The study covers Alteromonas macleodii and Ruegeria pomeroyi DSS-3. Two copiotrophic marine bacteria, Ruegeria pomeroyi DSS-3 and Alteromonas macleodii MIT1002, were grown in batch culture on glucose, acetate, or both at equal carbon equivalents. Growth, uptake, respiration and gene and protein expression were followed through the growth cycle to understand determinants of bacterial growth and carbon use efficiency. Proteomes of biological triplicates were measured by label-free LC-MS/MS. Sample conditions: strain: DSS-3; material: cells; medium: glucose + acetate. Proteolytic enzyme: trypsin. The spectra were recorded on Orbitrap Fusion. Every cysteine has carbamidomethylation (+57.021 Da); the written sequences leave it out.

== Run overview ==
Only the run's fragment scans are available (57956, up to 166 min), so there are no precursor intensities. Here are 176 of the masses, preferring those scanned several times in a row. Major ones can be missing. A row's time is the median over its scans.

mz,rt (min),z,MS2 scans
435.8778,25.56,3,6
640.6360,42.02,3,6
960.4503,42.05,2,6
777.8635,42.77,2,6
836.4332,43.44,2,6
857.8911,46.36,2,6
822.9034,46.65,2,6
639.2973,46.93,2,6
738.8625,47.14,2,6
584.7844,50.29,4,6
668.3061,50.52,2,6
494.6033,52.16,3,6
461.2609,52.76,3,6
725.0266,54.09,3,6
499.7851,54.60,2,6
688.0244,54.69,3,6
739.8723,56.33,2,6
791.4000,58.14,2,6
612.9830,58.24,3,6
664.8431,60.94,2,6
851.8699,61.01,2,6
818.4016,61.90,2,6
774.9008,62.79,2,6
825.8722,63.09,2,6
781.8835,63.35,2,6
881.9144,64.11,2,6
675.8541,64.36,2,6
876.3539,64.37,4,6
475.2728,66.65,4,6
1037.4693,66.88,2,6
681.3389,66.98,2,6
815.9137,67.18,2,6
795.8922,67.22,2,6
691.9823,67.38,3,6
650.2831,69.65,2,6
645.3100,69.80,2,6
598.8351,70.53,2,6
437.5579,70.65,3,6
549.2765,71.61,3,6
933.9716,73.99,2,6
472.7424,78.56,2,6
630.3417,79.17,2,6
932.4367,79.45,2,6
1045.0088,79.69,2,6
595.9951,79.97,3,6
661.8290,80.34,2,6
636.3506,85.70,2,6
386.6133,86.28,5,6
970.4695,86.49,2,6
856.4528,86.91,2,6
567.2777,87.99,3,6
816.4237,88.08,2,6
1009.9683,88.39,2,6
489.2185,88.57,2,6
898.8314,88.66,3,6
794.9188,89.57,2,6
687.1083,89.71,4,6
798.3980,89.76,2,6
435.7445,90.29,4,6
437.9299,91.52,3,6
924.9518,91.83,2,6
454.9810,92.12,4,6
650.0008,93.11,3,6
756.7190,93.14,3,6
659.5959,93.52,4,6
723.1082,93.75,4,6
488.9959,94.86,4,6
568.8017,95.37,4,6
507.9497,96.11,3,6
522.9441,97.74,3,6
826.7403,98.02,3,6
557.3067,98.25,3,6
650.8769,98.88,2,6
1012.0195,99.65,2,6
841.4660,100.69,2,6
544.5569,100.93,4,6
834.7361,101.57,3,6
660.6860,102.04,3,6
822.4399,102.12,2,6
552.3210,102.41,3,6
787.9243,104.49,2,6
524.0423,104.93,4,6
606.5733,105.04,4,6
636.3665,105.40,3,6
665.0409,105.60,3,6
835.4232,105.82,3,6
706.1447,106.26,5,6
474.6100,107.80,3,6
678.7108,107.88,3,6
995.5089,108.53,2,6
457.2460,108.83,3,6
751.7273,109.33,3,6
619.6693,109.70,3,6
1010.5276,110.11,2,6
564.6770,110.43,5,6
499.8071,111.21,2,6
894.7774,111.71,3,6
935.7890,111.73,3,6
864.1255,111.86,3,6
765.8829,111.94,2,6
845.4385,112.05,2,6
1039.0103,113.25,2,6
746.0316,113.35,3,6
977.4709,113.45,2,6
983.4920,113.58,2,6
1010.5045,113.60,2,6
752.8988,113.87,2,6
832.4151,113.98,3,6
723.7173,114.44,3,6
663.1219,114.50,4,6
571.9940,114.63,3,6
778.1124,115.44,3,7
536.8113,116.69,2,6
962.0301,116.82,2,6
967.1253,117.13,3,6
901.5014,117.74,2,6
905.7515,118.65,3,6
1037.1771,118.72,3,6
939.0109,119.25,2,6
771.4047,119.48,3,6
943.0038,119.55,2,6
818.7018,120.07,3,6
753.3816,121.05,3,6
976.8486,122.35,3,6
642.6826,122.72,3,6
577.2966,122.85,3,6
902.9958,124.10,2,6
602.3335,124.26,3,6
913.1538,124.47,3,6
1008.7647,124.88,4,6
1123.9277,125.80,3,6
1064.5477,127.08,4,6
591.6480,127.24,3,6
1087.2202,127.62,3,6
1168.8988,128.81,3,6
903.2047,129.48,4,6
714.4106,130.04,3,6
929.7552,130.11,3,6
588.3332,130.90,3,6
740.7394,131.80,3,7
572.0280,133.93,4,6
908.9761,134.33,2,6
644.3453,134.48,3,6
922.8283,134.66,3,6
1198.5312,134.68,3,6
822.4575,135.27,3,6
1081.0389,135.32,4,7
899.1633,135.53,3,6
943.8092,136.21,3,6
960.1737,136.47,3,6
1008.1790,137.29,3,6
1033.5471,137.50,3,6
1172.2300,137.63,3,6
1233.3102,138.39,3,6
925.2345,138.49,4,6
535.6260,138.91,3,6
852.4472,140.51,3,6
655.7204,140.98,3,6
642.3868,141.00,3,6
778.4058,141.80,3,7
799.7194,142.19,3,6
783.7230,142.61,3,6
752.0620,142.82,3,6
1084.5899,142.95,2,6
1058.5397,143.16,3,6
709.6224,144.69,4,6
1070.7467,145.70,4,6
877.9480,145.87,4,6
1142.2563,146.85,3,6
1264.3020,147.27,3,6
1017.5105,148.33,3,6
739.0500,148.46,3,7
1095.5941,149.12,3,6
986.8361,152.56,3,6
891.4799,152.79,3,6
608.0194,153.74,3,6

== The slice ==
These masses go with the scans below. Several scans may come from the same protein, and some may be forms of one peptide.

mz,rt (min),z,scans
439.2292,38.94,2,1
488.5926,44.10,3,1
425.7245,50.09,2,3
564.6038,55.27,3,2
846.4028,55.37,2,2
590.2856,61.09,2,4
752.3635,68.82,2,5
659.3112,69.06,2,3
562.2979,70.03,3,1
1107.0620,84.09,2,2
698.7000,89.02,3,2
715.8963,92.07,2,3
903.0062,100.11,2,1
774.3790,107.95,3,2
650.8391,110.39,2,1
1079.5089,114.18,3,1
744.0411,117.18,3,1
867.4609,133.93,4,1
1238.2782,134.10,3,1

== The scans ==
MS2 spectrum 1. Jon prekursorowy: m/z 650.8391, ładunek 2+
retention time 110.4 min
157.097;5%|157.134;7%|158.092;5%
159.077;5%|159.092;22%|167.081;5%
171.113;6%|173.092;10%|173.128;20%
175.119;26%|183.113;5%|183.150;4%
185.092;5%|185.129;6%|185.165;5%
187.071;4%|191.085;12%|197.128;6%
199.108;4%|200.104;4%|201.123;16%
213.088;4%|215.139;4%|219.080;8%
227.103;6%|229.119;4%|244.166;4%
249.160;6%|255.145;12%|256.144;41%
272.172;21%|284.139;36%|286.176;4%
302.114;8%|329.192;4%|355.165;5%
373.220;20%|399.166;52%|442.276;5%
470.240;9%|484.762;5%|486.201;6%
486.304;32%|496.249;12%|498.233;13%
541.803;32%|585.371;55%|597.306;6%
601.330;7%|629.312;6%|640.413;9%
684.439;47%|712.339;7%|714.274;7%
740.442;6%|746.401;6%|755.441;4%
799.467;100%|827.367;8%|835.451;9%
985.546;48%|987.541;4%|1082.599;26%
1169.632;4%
Peak annotations: 175.119: y1 +R, 272.172: y2 +P, 373.220: y3 +T, 486.304: y4 +L, 585.371: y5 +V, 684.439: y6 +V, 799.467: y7 +D, 985.546: y8 +W, 1082.599: y9 +P, 541.803: y9²⁺, 1169.632: y10 +S, 219.080: b2 +MS, 158.092: y1-NH3, 255.145: y2-NH3, 484.762: y8-NH3²⁺, 191.085: a2, 157.097: internal-SP-CO, 167.081: internal-SP-H2O, 171.113: internal-TP-CO, 185.092: internal-SP, 197.128: internal-LT-H2O, 199.108: internal-TP, 215.139: internal-LT, 256.144: internal-PW-CO, 284.139: internal-PW, 302.114: internal-WD, 399.166: internal-PWD, 486.201: internal-SPWD, 498.233: internal-PWDV, 597.306: internal-PWDVV, 159.092: imm W
Sequence: MSPWDVVLTPR (very strong)
Protein: L,D-TPase catalytic domain-containing protein (SPO3428, Q5LMY4)

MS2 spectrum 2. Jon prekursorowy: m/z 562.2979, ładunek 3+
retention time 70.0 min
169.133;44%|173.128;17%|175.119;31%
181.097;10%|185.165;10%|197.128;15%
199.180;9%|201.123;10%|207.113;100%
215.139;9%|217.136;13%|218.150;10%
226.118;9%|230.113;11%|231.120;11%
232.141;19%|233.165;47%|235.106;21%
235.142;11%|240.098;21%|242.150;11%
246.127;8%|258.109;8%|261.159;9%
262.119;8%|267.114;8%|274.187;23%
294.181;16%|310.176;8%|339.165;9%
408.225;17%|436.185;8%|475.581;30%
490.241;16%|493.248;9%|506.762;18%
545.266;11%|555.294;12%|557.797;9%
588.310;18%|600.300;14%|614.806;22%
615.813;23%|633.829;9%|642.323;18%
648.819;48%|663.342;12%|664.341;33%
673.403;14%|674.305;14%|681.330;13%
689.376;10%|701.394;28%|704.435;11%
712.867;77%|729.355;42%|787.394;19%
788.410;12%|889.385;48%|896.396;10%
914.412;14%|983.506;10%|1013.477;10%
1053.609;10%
Peak annotations: 614.806: y9²⁺, 664.341: y10²⁺ +V, 712.867: y11²⁺ +P, 475.581: y11³⁺, 261.159: b2 +LF, 233.165: a2
Sequence: LFPVDRYEQAYRK (strong)
Protein: Uncharacterized protein (SPO3372, Q5LN40)
Another precursor seems to contribute: AYCSSFNFK, 2+, precursor 562.25. Ions: 235.106: b2, 294.181: y2, 408.225: y3, 555.294: y4, 642.323: y5, 729.355: y6, 889.385: y7

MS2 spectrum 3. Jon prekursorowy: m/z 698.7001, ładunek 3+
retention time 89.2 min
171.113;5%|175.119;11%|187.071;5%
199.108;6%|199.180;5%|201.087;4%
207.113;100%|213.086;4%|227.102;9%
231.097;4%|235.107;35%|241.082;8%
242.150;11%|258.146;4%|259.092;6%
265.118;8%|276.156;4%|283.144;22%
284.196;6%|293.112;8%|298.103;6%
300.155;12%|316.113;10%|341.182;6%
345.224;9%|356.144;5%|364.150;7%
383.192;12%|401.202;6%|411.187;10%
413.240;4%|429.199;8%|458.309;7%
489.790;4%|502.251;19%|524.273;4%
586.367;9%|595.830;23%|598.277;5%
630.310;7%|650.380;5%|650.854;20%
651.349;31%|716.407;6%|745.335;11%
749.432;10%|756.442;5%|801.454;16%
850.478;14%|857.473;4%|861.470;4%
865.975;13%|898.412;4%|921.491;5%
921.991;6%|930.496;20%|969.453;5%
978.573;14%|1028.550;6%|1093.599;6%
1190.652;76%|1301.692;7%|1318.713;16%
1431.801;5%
Peak annotations: 175.119: y1 +R, 345.224: y3 +GI, 458.309: y4 +I, 586.367: y5 +Q, 749.432: y6 +Y, 850.478: y7 +T, 978.573: y8 +K, 489.790: y8²⁺, 1093.599: y9 +D, 1190.652: y10 +P, 595.830: y10²⁺, 1318.713: y11 +Q, 1431.801: y12 +I, 716.407: y12²⁺, 801.454: y14²⁺ +GL, 865.975: y15²⁺ +E, 930.496: y16²⁺ +E, 235.107: b2 +AY, 364.150: b3 +E, 1301.692: y11-NH3, 650.854: y11-H2O²⁺, 651.349: y11-NH3²⁺, 921.491: y16-H2O²⁺, 921.991: y16-NH3²⁺, 207.113: a2, 171.113: internal-GL, 187.071: internal-EG, 213.086: internal-PD, 231.097: internal-EE-CO, 241.082: internal-EE-H2O, 242.150: internal-IQ, 259.092: internal-EE, 265.118: internal-TY, 284.196: internal-GLI, 293.112: internal-YE, 298.103: internal-EEG-H2O, 300.155: internal-EGL, 316.113: internal-EEG, 341.182: internal-PDK, 413.240: internal-EGLI, 429.199: internal-EEGL
Sequence: AYEEGLIQPDKTYQIGIR (very strong)
Protein: Agmatinase (speB-2, Q5LQM4)

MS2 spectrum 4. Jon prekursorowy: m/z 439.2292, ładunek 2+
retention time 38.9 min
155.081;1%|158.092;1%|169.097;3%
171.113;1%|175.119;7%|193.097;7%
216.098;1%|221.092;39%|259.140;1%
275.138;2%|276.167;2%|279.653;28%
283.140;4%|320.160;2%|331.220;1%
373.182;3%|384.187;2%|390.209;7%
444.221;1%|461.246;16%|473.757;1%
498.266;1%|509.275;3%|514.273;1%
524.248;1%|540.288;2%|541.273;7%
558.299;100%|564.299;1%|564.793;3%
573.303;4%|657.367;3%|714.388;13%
Peak annotations: 175.119: y1 +R, 276.167: y2 +T, 390.209: y3 +N, 461.246: y4 +A, 558.299: y5 +P, 279.653: y5²⁺, 657.367: y6 +V, 714.388: y7 +G, 221.092: b2 +YG, 320.160: b3 +V, 158.092: y1-NH3, 259.140: y2-NH3, 373.182: y3-NH3, 444.221: y4-NH3, 540.288: y5-H2O, 541.273: y5-NH3, 193.097: a2, 169.097: internal-PA, 216.098: internal-NT, 283.140: internal-PAN, 384.187: internal-PANT
Sequence: YGVPANTR (very strong)
Protein: Uncharacterized protein (SPO3372, Q5LN40)

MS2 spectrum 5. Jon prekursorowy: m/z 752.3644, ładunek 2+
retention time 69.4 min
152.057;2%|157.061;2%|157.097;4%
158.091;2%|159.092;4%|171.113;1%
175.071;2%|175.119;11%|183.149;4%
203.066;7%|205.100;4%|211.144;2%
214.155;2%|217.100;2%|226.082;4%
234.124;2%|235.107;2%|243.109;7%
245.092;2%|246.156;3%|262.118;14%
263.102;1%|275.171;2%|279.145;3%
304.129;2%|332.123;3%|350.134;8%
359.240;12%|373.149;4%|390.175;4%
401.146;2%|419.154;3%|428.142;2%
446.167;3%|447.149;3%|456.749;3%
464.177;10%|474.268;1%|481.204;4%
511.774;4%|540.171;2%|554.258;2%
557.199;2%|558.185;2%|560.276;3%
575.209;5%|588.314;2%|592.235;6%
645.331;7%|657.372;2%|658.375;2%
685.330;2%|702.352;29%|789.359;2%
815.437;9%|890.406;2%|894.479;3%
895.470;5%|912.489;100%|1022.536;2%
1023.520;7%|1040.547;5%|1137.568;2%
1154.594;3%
Peak annotations: 175.119: y1 +R, 246.156: y2 +A, 359.240: y3 +L, 474.268: y4 +D, 588.314: y5 +N, 645.331: y6 +G, 702.352: y7 +G, 815.437: y8 +I, 912.489: y9 +P, 456.749: y9²⁺, 1040.547: y10 +Q, 1154.594: y11 +N, 203.066: b2 +SD, 350.134: b3 +F, 464.177: b4 +N, 592.235: b5 +Q, 158.091: y1-NH3, 685.330: y7-NH3, 894.479: y9-H2O, 895.470: y9-NH3, 1022.536: y10-H2O, 1023.520: y10-NH3, 511.774: y10-H2O²⁺, 1137.568: y11-NH3, 332.123: b3-H2O, 446.167: b4-H2O, 447.149: b4-NH3, 575.209: b5-NH3, 175.071: a2, 171.113: internal-IG, 183.149: internal-PI-CO, 211.144: internal-PI, 234.124: internal-FN-CO, 235.107: internal-DF-CO, 243.109: internal-NQ, 262.118: internal-FN, 263.102: internal-DF, 390.175: internal-FNQ, 554.258: internal-PIGGND
Sequence: SDFNQPIGGNDLAR (very strong)
Protein: Agmatinase (speB-2, Q5LQM4)

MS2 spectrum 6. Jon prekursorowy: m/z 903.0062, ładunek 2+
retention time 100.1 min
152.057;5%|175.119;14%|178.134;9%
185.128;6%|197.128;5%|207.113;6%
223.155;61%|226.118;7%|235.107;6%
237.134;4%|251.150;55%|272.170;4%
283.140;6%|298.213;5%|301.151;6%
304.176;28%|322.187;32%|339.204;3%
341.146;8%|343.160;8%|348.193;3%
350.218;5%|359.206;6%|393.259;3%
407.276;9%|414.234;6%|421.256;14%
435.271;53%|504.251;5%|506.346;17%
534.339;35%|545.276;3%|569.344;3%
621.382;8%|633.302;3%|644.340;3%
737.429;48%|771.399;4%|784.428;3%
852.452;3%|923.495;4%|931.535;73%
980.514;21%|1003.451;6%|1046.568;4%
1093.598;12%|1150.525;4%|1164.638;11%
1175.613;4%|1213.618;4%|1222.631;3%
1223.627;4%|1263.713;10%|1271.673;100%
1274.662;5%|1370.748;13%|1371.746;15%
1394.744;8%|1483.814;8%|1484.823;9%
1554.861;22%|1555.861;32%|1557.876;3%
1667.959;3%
Peak annotations: 175.119: y1 +R, 931.535: y9, 1046.568: y10 +D, 1271.673: y12 +PQ, 1370.748: y13 +V, 1483.814: y14 +L, 1554.861: y15 +A, 1667.959: y16 +I, 251.150: b2 +HI, 322.187: b3 +A, 435.271: b4 +L, 534.339: b5 +V, 304.176: b3-H2O, 223.155: a2, 407.276: a4, 506.346: a5, 185.128: internal-IA, 197.128: internal-VP, 226.118: internal-PQ, 298.213: internal-IAL, 301.151: internal-AASA, 341.146: internal-PQD, 1371.746: y13 M+1, 1484.823: y14 M+1, 1555.861: y15 M+1
Sequence: HIALVPQDPVIFAASAR (very strong)
Protein: ABC transporter, ATP binding/permease protein (SPO3005, Q5LP45)

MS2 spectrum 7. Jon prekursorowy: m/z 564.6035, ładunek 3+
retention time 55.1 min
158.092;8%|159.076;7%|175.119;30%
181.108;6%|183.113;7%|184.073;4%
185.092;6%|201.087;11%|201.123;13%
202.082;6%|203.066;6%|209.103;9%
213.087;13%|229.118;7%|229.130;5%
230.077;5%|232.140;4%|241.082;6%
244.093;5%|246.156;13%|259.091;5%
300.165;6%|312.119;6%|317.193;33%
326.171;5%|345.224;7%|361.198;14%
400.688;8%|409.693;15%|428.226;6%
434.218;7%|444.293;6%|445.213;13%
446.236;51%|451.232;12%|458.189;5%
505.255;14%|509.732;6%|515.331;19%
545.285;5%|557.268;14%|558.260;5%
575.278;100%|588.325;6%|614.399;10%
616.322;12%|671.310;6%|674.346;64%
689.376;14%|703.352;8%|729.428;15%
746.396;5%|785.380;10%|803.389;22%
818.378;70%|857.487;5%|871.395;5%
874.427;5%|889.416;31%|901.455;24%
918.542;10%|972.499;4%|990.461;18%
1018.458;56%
Peak annotations: 175.119: y1 +R, 246.156: y2 +A, 317.193: y3 +A, 446.236: y4 +E, 575.278: y5 +E, 674.346: y6 +V, 803.389: y7 +E, 874.427: y8 +A, 361.198: b3 +FGR, 545.285: b5 +PS, 616.322: b6 +A, 703.352: b7 +S, 818.378: b8 +D, 409.693: b8²⁺, 889.416: b9 +A, 445.213: b9²⁺, 1018.458: b10 +E, 509.732: b10²⁺, 158.092: y1-NH3, 229.130: y2-NH3, 300.165: y3-NH3, 428.226: y4-H2O, 557.268: y5-H2O, 785.380: y7-H2O, 400.688: b8-H2O²⁺, 588.325: a6, 990.461: a10, 159.076: internal-SA, 185.092: internal-PS, 201.087: internal-AE, 201.123: internal-EV-CO, 203.066: internal-SD, 229.118: internal-EV, 241.082: internal-EE-H2O, 259.091: internal-EE, 458.189: internal-PSASD
Sequence: FGRPSASDAEVEEAAR (very strong)
Protein: ABC transporter, ATP binding/permease protein (SPO3005, Q5LP45)

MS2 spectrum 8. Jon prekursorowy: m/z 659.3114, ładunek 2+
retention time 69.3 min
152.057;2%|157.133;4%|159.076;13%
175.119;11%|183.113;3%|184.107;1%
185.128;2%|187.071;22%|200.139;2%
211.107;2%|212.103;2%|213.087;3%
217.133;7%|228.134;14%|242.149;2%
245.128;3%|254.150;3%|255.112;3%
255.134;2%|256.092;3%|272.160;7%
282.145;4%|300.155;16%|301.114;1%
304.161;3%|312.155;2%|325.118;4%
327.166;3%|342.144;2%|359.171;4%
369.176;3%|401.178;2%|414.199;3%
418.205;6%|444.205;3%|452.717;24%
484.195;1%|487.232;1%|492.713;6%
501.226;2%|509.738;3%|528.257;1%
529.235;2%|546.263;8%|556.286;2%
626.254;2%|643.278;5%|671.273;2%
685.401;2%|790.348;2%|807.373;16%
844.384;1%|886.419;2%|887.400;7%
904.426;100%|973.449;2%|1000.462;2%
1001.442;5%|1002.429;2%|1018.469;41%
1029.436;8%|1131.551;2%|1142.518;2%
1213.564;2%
Peak annotations: 175.119: y1 +R, 304.161: y2 +E, 418.205: y3 +N, 546.263: y4 +Q, 807.373: y6 +FN, 904.426: y7 +P, 452.717: y7²⁺, 1018.469: y8 +N, 509.738: y8²⁺, 1131.551: y9 +I, 187.071: b2 +DA, 300.155: b3 +I, 414.199: b4 +N, 401.178: y3-NH3, 528.257: y4-H2O, 529.235: y4-NH3, 643.278: y5-NH3, 790.348: y6-NH3, 886.419: y7-H2O, 887.400: y7-NH3, 444.205: y7-NH3²⁺, 1000.462: y8-H2O, 1001.442: y8-NH3, 501.226: y8-NH3²⁺, 282.145: b3-H2O, 159.076: a2, 272.160: a3, 157.133: internal-AI-CO, 184.107: internal-NP-CO, 185.128: internal-AI, 200.139: internal-IN-CO, 212.103: internal-NP, 217.133: internal-PF-CO, 228.134: internal-IN, 245.128: internal-PF, 359.171: internal-NPF, 487.232: internal-PFNQ
Sequence: DAINPFNQNER (very strong)
Protein: Uncharacterized protein (SPO3372, Q5LN40)

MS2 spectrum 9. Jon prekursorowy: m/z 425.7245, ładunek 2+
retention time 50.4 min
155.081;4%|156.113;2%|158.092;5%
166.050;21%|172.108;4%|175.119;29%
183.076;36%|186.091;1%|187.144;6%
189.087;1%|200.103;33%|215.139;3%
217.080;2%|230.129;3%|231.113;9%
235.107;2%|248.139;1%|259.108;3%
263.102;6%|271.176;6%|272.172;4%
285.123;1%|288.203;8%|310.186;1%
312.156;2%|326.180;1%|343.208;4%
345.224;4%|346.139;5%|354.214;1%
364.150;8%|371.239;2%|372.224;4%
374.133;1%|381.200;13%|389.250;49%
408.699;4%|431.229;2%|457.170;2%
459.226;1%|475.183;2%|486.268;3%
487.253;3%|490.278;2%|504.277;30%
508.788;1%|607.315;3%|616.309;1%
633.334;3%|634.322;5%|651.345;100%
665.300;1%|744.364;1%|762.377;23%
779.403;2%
Peak annotations: 175.119: y1 +R, 288.203: y2 +I, 389.250: y3 +T, 504.277: y4 +D, 651.345: y5 +F, 326.180: y5²⁺, 779.403: y6 +Q, 200.103: b2 +AQ, 158.092: y1-NH3, 271.176: y2-NH3, 371.239: y3-H2O, 372.224: y3-NH3, 486.268: y4-H2O, 487.253: y4-NH3, 633.334: y5-H2O, 634.322: y5-NH3, 762.377: y6-NH3, 381.200: y6-H2O²⁺, 183.076: b2-NH3, 172.108: a2, 187.144: internal-TI-CO, 189.087: internal-DT-CO, 215.139: internal-TI, 217.080: internal-DT, 235.107: internal-FD-CO, 263.102: internal-FD, 346.139: internal-FDT-H2O, 364.150: internal-FDT
Sequence: AQFDTIR (very strong)
Protein: Membrane protein, putative (SPO2963, Q5LP85)

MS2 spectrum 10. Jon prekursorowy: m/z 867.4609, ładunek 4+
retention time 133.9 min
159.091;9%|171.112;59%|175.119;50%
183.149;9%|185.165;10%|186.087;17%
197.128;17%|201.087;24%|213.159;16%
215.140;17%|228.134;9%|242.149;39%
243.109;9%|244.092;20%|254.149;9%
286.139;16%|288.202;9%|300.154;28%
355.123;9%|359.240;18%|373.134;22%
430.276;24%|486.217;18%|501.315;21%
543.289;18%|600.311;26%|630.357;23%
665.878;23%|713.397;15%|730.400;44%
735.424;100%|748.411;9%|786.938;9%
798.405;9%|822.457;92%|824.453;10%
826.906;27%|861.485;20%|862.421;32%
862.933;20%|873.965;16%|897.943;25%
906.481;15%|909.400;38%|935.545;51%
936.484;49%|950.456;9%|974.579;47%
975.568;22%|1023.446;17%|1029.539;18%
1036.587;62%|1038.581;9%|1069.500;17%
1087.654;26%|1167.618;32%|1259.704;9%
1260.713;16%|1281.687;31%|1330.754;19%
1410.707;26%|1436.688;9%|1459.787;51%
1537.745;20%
Peak annotations: -
Sequence: unidentified
A peptide near this m/z would explain some peaks: AVALGAQHILLGDAEIVAAGGQENMTLSPHAAALR, 4+, precursor 867.21. Ions: 171.112: b2, 175.119: y1, 242.149: b3, 288.202: y2, 359.240: y3, 430.276: y4, 501.315: y5, 735.424: y7, 748.411: b8, 822.457: y8, 935.545: y9, 974.579: b10, 1036.587: y10, 1259.704: b13, 1330.754: b14, 1410.707: y13, 1459.787: b15

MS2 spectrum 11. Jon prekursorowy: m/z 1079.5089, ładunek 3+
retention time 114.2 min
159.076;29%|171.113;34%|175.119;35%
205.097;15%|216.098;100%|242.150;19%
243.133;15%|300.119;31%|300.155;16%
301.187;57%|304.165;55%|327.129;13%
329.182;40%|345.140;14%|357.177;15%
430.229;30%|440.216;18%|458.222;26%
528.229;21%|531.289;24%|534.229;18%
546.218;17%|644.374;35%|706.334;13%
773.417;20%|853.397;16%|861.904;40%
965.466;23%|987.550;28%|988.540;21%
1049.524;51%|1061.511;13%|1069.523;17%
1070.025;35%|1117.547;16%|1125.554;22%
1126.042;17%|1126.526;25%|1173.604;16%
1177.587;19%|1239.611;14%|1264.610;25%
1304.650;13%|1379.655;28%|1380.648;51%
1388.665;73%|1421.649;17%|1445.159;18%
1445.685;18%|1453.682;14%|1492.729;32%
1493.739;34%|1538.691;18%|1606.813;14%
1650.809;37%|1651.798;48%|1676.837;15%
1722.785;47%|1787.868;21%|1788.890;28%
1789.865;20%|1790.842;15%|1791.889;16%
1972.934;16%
Peak annotations: -
Sequence: none found

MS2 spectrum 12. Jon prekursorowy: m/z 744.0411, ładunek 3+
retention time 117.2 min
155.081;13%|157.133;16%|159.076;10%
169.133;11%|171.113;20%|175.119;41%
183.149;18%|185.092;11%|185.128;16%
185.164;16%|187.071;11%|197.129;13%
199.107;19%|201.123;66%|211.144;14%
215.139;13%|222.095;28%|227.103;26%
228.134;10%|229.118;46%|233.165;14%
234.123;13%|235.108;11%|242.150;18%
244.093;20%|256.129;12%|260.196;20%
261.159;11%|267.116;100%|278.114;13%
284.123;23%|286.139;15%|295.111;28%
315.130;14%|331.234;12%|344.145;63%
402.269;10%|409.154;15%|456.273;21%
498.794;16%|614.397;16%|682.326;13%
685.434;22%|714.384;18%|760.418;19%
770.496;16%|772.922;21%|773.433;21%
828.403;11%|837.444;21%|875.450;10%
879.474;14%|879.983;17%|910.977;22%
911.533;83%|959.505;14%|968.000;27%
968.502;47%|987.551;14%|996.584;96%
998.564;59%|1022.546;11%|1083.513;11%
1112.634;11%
Peak annotations: -
Sequence: none found

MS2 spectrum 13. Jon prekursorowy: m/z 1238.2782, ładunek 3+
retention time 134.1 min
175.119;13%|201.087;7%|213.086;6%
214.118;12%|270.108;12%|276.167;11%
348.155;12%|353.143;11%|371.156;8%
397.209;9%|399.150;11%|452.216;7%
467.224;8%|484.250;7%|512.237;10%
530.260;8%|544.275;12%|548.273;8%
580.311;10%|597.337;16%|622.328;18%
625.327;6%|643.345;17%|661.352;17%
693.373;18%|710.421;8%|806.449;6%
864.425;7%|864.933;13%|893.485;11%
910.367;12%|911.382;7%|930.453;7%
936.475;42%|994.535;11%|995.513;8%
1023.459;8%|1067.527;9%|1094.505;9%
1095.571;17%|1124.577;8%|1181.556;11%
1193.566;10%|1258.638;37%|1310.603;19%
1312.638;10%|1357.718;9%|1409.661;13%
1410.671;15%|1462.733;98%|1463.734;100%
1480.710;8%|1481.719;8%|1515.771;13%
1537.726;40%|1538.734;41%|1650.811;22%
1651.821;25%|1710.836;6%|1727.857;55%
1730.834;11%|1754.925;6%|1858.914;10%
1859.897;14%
Peak annotations: -
Sequence: no peptide assigned

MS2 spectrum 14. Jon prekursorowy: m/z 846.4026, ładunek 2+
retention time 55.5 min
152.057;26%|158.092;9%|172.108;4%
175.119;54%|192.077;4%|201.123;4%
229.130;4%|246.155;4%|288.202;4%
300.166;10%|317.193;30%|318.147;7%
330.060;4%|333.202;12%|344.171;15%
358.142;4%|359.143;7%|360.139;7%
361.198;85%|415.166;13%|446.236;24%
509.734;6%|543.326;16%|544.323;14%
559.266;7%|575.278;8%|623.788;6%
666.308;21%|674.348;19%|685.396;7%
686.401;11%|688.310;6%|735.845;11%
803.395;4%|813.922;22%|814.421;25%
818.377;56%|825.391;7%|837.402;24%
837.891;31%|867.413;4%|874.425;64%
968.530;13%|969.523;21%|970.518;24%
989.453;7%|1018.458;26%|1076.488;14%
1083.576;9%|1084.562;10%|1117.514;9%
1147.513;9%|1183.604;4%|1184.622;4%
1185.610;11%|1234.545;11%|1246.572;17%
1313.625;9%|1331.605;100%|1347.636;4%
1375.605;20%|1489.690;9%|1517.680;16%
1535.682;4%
Same neutral mass as scan 7, in a different charge state and at about the same time. The peaks in common include scan 7's y1, y2, y3, y4, y5, y6, y7 and y8.
Peak annotations: 175.119: y1 +R, 246.155: y2 +A, 317.193: y3 +A, 446.236: y4 +E, 575.278: y5 +E, 674.348: y6 +V, 803.395: y7 +E, 874.425: y8 +A, 989.453: y9 +D, 1076.488: y10 +S, 1147.513: y11 +A, 1234.545: y12 +S, 1331.605: y13 +P, 666.308: y13²⁺, 361.198: b3 +FGR, 818.377: b8, 1018.458: b10 +AE, 509.734: b10²⁺, 1117.514: b11 +V, 559.266: b11²⁺, 1246.572: b12 +E, 623.788: b12²⁺, 1375.605: b13 +E, 688.310: b13²⁺, 1517.680: b15 +AA, 158.092: y1-NH3, 229.130: y2-NH3, 300.166: y3-NH3, 735.845: y14-NH3²⁺, 344.171: b3-NH3, 333.202: a3, 1489.690: a15, 837.402: precursor-H2O²⁺, 837.891: precursor-NH3²⁺
Sequence: FGRPSASDAEVEEAAR (very strong)
Protein: ABC transporter, ATP binding/permease protein (SPO3005, Q5LP45)

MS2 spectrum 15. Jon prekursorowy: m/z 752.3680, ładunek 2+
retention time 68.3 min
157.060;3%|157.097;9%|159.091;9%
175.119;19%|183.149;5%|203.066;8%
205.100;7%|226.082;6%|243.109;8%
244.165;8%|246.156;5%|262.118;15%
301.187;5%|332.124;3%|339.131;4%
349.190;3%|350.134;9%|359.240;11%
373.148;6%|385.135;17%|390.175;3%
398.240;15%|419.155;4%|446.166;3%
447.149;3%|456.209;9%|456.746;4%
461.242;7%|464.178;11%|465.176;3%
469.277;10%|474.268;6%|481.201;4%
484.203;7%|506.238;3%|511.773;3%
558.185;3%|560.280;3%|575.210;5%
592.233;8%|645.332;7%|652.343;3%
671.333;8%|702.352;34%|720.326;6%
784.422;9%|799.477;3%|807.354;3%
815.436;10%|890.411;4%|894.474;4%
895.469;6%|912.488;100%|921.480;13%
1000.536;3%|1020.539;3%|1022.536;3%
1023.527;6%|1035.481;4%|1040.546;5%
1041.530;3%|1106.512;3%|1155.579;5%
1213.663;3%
Same precursor as scan 5. Shared peaks include scan 5's y3, y4, y6, y7, y8, y9, y9²⁺ and y10.
Peak annotations: 175.119: y1 +R, 246.156: y2 +A, 359.240: y3 +L, 474.268: y4 +D, 645.332: y6 +GN, 702.352: y7 +G, 815.436: y8 +I, 912.488: y9 +P, 456.746: y9²⁺, 1040.546: y10 +Q, 203.066: b2 +SD, 350.134: b3 +F, 464.178: b4 +N, 592.233: b5 +Q, 894.474: y9-H2O, 895.469: y9-NH3, 1022.536: y10-H2O, 1023.527: y10-NH3, 511.773: y10-H2O²⁺, 332.124: b3-H2O, 446.166: b4-H2O, 447.149: b4-NH3, 575.210: b5-NH3, 243.109: internal-NQ, 262.118: internal-FN, 390.175: internal-FNQ
Sequence: SDFNQPIGGNDLAR (strong)
Protein: Agmatinase (speB-2, Q5LQM4)

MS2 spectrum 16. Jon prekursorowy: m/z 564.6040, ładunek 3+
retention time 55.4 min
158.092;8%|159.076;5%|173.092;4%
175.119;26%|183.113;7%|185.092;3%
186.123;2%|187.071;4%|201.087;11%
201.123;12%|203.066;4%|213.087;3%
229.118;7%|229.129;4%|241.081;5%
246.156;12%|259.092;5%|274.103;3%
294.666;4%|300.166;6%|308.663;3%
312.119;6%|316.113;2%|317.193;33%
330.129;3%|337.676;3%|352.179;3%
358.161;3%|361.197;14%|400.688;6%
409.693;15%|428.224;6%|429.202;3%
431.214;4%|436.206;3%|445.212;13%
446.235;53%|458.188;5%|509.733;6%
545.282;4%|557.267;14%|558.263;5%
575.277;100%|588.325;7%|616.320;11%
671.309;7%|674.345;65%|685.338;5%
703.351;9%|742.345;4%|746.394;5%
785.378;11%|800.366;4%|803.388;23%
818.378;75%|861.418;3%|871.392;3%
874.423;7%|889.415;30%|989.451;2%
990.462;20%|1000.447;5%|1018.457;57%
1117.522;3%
Same neutral mass as scan 14, in a different charge state and at about the same time. The peaks in common include that scan's y2, y3, y4, y5, y6, y7, y8 and y9.
Peak annotations: 175.119: y1 +R, 246.156: y2 +A, 317.193: y3 +A, 446.235: y4 +E, 575.277: y5 +E, 674.345: y6 +V, 337.676: y6²⁺, 803.388: y7 +E, 874.423: y8 +A, 989.451: y9 +D, 361.197: b3 +FGR, 545.282: b5 +PS, 616.320: b6 +A, 308.663: b6²⁺, 703.351: b7 +S, 352.179: b7²⁺, 818.378: b8 +D, 409.693: b8²⁺, 889.415: b9 +A, 445.212: b9²⁺, 1018.457: b10 +E, 509.733: b10²⁺, 1117.522: b11 +V, 158.092: y1-NH3, 229.129: y2-NH3, 300.166: y3-NH3, 428.224: y4-H2O, 557.267: y5-H2O, 785.378: y7-H2O, 685.338: b7-H2O, 800.366: b8-H2O, 400.688: b8-H2O²⁺, 436.206: b9-H2O²⁺, 1000.447: b10-H2O, 588.325: a6, 861.418: a9, 990.462: a10, 159.076: internal-SA, 173.092: internal-AE-CO, 185.092: internal-PS, 187.071: internal-DA, 201.087: internal-AE, 201.123: internal-EV-CO, 203.066: internal-SD, 229.118: internal-EV, 241.081: internal-EE-H2O, 259.092: internal-EE, 274.103: internal-ASD, 312.119: internal-EEA-H2O, 316.113: internal-DAE, 330.129: internal-EEA, 358.161: internal-EVE, 458.188: internal-PSASD
Sequence: FGRPSASDAEVEEAAR (very strong)
Protein: ABC transporter, ATP binding/permease protein (SPO3005, Q5LP45)

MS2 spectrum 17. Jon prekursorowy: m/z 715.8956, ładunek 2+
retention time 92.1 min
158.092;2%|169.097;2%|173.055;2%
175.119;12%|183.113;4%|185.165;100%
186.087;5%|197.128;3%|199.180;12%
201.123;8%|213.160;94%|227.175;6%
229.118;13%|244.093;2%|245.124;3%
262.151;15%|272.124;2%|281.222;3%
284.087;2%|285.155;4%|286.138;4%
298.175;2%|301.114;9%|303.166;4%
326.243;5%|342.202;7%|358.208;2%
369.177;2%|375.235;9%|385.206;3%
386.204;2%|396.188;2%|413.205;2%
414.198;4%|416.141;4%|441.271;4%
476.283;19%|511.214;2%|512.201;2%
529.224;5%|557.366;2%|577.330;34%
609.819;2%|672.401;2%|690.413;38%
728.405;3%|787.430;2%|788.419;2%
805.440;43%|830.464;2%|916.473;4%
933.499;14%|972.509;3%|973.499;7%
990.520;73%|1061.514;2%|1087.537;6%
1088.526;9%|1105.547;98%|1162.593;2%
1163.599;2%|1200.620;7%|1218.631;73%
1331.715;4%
Peak annotations: 175.119: y1 +R, 262.151: y2 +S, 375.235: y3 +L, 476.283: y4 +T, 577.330: y5 +T, 690.413: y6 +L, 805.440: y7 +D, 933.499: y8 +Q, 990.520: y9 +G, 1105.547: y10 +D, 1218.631: y11 +L, 609.819: y11²⁺, 1331.715: y12 +L, 213.160: b2 +VL, 326.243: b3 +L, 441.271: b4 +D, 158.092: y1-NH3, 245.124: y2-NH3, 358.208: y3-NH3, 672.401: y6-H2O, 787.430: y7-H2O, 788.419: y7-NH3, 916.473: y8-NH3, 972.509: y9-H2O, 973.499: y9-NH3, 1087.537: y10-H2O, 1088.526: y10-NH3, 1200.620: y11-H2O, 185.165: a2, 173.055: internal-DG, 183.113: internal-LS-H2O, 186.087: internal-GQ, 199.180: internal-LL-CO, 201.123: internal-LS, 227.175: internal-LL, 229.118: internal-LD, 244.093: internal-QD, 286.138: internal-LDG, 301.114: internal-DGQ, 342.202: internal-LLD, 414.198: internal-LDGQ, 416.141: internal-DGQD
Sequence: VLLDGQDLTTLSR (very strong)
Protein: ABC transporter, ATP binding/permease protein (SPO3005, Q5LP45)

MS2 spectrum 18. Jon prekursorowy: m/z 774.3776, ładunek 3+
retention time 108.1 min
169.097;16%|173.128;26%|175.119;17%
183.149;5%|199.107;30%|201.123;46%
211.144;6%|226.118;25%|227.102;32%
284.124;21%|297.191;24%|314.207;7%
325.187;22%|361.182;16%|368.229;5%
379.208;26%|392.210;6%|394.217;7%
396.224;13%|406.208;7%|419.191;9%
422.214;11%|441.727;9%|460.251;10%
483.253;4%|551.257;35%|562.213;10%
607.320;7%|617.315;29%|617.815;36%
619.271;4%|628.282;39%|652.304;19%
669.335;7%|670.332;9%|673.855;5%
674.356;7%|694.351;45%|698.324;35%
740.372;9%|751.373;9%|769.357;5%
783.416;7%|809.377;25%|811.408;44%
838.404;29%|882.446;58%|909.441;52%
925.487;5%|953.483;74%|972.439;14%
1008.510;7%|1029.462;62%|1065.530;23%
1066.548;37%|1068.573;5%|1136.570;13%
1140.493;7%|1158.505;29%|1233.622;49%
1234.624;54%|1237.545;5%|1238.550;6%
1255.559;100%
Peak annotations: 175.119: y1 +R, 361.182: y3 +GE, 460.251: y4 +V, 607.320: y5 +F, 694.351: y6 +S, 809.377: y7 +D, 972.439: y8 +Y, 1029.462: y9 +G, 1158.505: y10 +E, 1255.559: y11 +P, 628.282: y11²⁺, 422.214: b5, 551.257: b6 +E, 698.324: b7 +F, 811.408: b8 +I, 406.208: b8²⁺, 882.446: b9 +A, 441.727: b9²⁺, 953.483: b10 +A, 1140.493: y10-H2O, 1237.545: y11-H2O, 619.271: y11-H2O²⁺, 394.217: a5, 670.332: a7, 783.416: a8, 925.487: a10, 183.149: internal-LP-CO, 199.107: internal-PE-CO, 211.144: internal-LP, 227.102: internal-PE, 284.124: internal-PEG, 562.213: internal-PEGYD, 1238.550: y11-H2O M+1
Sequence: AAAAHEFIAALPEGYDSFVGER (very strong)
Protein: ABC transporter, ATP binding/permease protein (SPO3005, Q5LP45)

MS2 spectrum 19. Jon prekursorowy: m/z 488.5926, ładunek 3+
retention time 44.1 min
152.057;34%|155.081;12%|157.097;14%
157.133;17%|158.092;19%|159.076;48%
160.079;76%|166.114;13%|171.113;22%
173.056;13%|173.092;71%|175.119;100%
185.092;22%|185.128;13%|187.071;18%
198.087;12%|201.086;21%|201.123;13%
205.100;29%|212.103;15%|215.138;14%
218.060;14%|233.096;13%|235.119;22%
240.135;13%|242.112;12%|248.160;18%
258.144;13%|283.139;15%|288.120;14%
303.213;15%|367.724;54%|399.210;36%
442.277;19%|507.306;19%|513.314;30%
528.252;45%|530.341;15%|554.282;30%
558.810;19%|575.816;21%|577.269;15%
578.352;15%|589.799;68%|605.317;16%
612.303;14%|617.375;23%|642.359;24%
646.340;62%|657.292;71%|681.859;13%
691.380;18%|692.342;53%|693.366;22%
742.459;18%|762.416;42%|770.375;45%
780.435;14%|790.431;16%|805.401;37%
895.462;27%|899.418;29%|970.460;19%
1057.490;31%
Peak annotations: 175.119: y1 +R, 303.213: y2 +K, 367.724: y6²⁺, 554.282: y9²⁺ +EED, 589.799: y10²⁺ +A, 646.340: y11²⁺ +L, 681.859: y12²⁺ +A, 173.092: b2 +TA, 158.092: y1-NH3, 155.081: b2-H2O
Sequence: TALAEEDAGFRKR (very strong)
Protein: Uncharacterized protein (SPO3372, Q5LN40)
Another precursor seems to contribute: MTTASAEIEESHR, 3+, precursor 487.89. Ions: 233.096: b2, 399.210: y3, 528.252: y4, 657.292: y5, 770.375: y6, 899.418: y7, 970.460: y8, 1057.490: y9

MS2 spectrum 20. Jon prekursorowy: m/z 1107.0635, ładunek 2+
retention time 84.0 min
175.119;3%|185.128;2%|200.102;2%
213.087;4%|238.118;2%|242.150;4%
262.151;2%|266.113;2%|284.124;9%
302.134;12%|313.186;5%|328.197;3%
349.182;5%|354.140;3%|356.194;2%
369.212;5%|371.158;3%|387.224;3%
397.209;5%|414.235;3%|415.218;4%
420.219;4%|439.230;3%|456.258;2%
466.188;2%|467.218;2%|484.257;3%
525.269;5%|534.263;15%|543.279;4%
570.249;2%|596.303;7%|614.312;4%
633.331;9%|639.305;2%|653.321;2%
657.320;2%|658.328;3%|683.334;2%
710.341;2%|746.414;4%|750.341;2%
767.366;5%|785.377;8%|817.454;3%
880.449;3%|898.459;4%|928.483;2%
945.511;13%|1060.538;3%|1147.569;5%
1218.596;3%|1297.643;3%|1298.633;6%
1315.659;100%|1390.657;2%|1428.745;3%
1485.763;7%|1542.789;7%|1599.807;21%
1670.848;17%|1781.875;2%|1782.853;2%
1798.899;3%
Peak annotations: 175.119: y1 +R, 262.151: y2 +S, 349.182: y3 +S, 420.219: y4 +A, 534.263: y5 +N, 633.331: y6 +V, 746.414: y7 +L, 817.454: y8 +A, 945.511: y9 +Q, 1060.538: y10 +D, 1147.569: y11 +S, 1218.596: y12 +A, 1315.659: y13 +P, 658.328: y13²⁺, 1428.745: y14 +I, 1485.763: y15 +G, 1542.789: y16 +G, 1599.807: y17 +G, 1670.848: y18 +A, 1798.899: y19 +Q, 302.134: b3 +ETA, 415.218: b4 +L, 543.279: b5 +Q, 614.312: b6 +A, 785.377: b9 +GGG, 898.459: b10 +I, 928.483: y9-NH3, 1297.643: y13-H2O, 1298.633: y13-NH3, 1781.875: y19-NH3, 213.087: b2-H2O, 284.124: b3-H2O, 397.209: b4-H2O, 525.269: b5-H2O, 596.303: b6-H2O, 653.321: b7-H2O, 710.341: b8-H2O, 767.366: b9-H2O, 880.449: b10-H2O, 387.224: a4, 185.128: internal-AL, 200.102: internal-QA, 242.150: internal-LQ, 313.186: internal-ALQ, 369.212: internal-IPAS, 371.158: internal-PASD, 414.235: internal-TALQ, 570.249: internal-PASDQA
Sequence: ETALQAGGGIPASDQALVNASSR (very strong)
Protein: Uncharacterized protein (SPO3372, Q5LN40)

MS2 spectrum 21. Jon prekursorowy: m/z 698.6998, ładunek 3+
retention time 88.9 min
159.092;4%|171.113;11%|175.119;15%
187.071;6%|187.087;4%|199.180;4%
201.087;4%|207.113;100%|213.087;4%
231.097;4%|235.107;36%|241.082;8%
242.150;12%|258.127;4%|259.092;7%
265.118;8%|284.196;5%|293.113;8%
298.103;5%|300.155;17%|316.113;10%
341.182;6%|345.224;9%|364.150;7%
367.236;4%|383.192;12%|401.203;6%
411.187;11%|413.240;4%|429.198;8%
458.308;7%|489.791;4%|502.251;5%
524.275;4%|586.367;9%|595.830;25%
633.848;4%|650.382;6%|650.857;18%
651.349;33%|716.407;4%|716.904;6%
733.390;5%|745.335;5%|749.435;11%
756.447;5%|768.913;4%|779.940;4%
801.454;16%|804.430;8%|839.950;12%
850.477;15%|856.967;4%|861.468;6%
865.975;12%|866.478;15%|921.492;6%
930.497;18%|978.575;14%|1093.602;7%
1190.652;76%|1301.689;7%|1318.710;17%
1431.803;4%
Same precursor as scan 3 and at about the same time. The peaks in common include that scan's y10, y10²⁺, y11, y12, y12²⁺, y14²⁺, y15²⁺ and y16²⁺.
Peak annotations: 175.119: y1 +R, 345.224: y3 +GI, 458.308: y4 +I, 586.367: y5 +Q, 749.435: y6 +Y, 850.477: y7 +T, 978.575: y8 +K, 489.791: y8²⁺, 1093.602: y9 +D, 1190.652: y10 +P, 595.830: y10²⁺, 1318.710: y11 +Q, 1431.803: y12 +I, 716.407: y12²⁺, 801.454: y14²⁺ +GL, 865.975: y15²⁺ +E, 930.497: y16²⁺ +E, 235.107: b2 +AY, 364.150: b3 +E, 1301.689: y11-NH3, 650.857: y11-H2O²⁺, 651.349: y11-NH3²⁺, 856.967: y15-H2O²⁺, 921.492: y16-H2O²⁺, 207.113: a2, 171.113: internal-GL, 187.071: internal-EG, 213.087: internal-PD, 231.097: internal-EE-CO, 241.082: internal-EE-H2O, 242.150: internal-IQ, 259.092: internal-EE, 265.118: internal-TY, 284.196: internal-GLI, 293.113: internal-YE, 298.103: internal-EEG-H2O, 300.155: internal-EGL, 316.113: internal-EEG, 341.182: internal-PDK, 413.240: internal-EGLI, 429.198: internal-EEGL, 716.904: y12²⁺ M+1, 866.478: y15²⁺ M+1
Sequence: AYEEGLIQPDKTYQIGIR (very strong)
Protein: Agmatinase (speB-2, Q5LQM4)

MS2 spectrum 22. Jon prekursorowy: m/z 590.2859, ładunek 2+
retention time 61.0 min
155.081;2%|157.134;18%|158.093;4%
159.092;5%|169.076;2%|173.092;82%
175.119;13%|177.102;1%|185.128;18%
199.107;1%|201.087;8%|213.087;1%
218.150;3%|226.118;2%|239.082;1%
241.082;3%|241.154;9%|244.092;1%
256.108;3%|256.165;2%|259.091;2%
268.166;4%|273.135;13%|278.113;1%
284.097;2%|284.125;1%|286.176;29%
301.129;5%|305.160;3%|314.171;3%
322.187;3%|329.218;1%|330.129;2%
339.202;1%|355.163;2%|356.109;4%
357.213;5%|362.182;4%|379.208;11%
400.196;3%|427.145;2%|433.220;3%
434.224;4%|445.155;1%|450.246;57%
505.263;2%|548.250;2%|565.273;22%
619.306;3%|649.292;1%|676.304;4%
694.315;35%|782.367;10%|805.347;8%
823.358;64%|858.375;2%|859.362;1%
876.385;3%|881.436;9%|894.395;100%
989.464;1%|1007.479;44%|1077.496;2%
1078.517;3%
Peak annotations: 175.119: y1 +R, 322.187: y2 +F, 379.208: y3 +G, 450.246: y4 +A, 565.273: y5 +D, 694.315: y6 +E, 823.358: y7 +E, 894.395: y8 +A, 1007.479: y9 +L, 1078.517: y10 +A, 173.092: b2 +TA, 286.176: b3 +L, 357.213: b4 +A, 858.375: b9, 158.093: y1-NH3, 305.160: y2-NH3, 362.182: y3-NH3, 433.220: y4-NH3, 548.250: y5-NH3, 676.304: y6-H2O, 805.347: y7-H2O, 876.385: y8-H2O, 989.464: y9-H2O, 155.081: b2-H2O, 268.166: b3-H2O, 339.202: b4-H2O, 329.218: a4, 157.134: internal-AL-CO, 185.128: internal-AL, 201.087: internal-AE, 241.082: internal-EE-H2O, 244.092: internal-DAG, 256.165: internal-ALA, 259.091: internal-EE, 314.171: internal-LAE, 330.129: internal-AEE, 445.155: internal-AEED
Sequence: TALAEEDAGFR (very strong)
Protein: Uncharacterized protein (SPO3372, Q5LN40)
Another precursor seems to contribute: NWVYNASEAK, 2+, precursor 591.28. Ions: 218.150: y2, 301.129: b2, 400.196: b3, 434.224: y4, 505.263: y5, 619.306: y6, 782.367: y7, 881.436: y8

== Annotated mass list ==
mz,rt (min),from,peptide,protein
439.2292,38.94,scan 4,YGVPANTR,Uncharacterized protein (Q5LN40)
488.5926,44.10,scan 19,TALAEEDAGFRKR,Uncharacterized protein (Q5LN40)
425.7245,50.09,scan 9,AQFDTIR,"Membrane protein, putative (Q5LP85)"
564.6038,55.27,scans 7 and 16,FGRPSASDAEVEEAAR,"ABC transporter, ATP binding/permease protein (Q5LP45)"
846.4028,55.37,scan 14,FGRPSASDAEVEEAAR,"ABC transporter, ATP binding/permease protein (Q5LP45)"
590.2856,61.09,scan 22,TALAEEDAGFR,Uncharacterized protein (Q5LN40)
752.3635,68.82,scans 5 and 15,SDFNQPIGGNDLAR,speB-2
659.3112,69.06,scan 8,DAINPFNQNER,Uncharacterized protein (Q5LN40)
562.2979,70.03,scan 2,LFPVDRYEQAYRK,Uncharacterized protein (Q5LN40)
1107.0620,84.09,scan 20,ETALQAGGGIPASDQALVNASSR,Uncharacterized protein (Q5LN40)
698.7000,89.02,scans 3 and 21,AYEEGLIQPDKTYQIGIR,speB-2
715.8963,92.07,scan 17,VLLDGQDLTTLSR,"ABC transporter, ATP binding/permease protein (Q5LP45)"
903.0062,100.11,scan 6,HIALVPQDPVIFAASAR,"ABC transporter, ATP binding/permease protein (Q5LP45)"
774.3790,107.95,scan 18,AAAAHEFIAALPEGYDSFVGER,"ABC transporter, ATP binding/permease protein (Q5LP45)"
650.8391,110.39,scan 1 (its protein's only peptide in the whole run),MSPWDVVLTPR,"L,D-TPase catalytic domain-containing protein (Q5LMY4) (rests on one peptide)"
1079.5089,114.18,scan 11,not assigned,-
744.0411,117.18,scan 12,not assigned,-
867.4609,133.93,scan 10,not assigned,-
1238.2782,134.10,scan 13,not assigned,-

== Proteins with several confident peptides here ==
- Scans 2, 4, 8, 19, 20 and 22: 6 peptides of Uncharacterized protein (SPO3372, Q5LN40). These scans cover residues 99-142 and 151-174 of its 190 residues.
- Scans 3, 5, 15 and 21: 2 peptides of Agmatinase (speB-2, Q5LQM4). These scans cover residues 2-15 and 171-188 of its 315 residues.
- Scans 6, 7, 14, 16, 17 and 18: 4 peptides of ABC transporter, ATP binding/permease protein (SPO3005, Q5LP45). These scans cover residues 457-469, 475-491 and 496-533 of its 643 residues.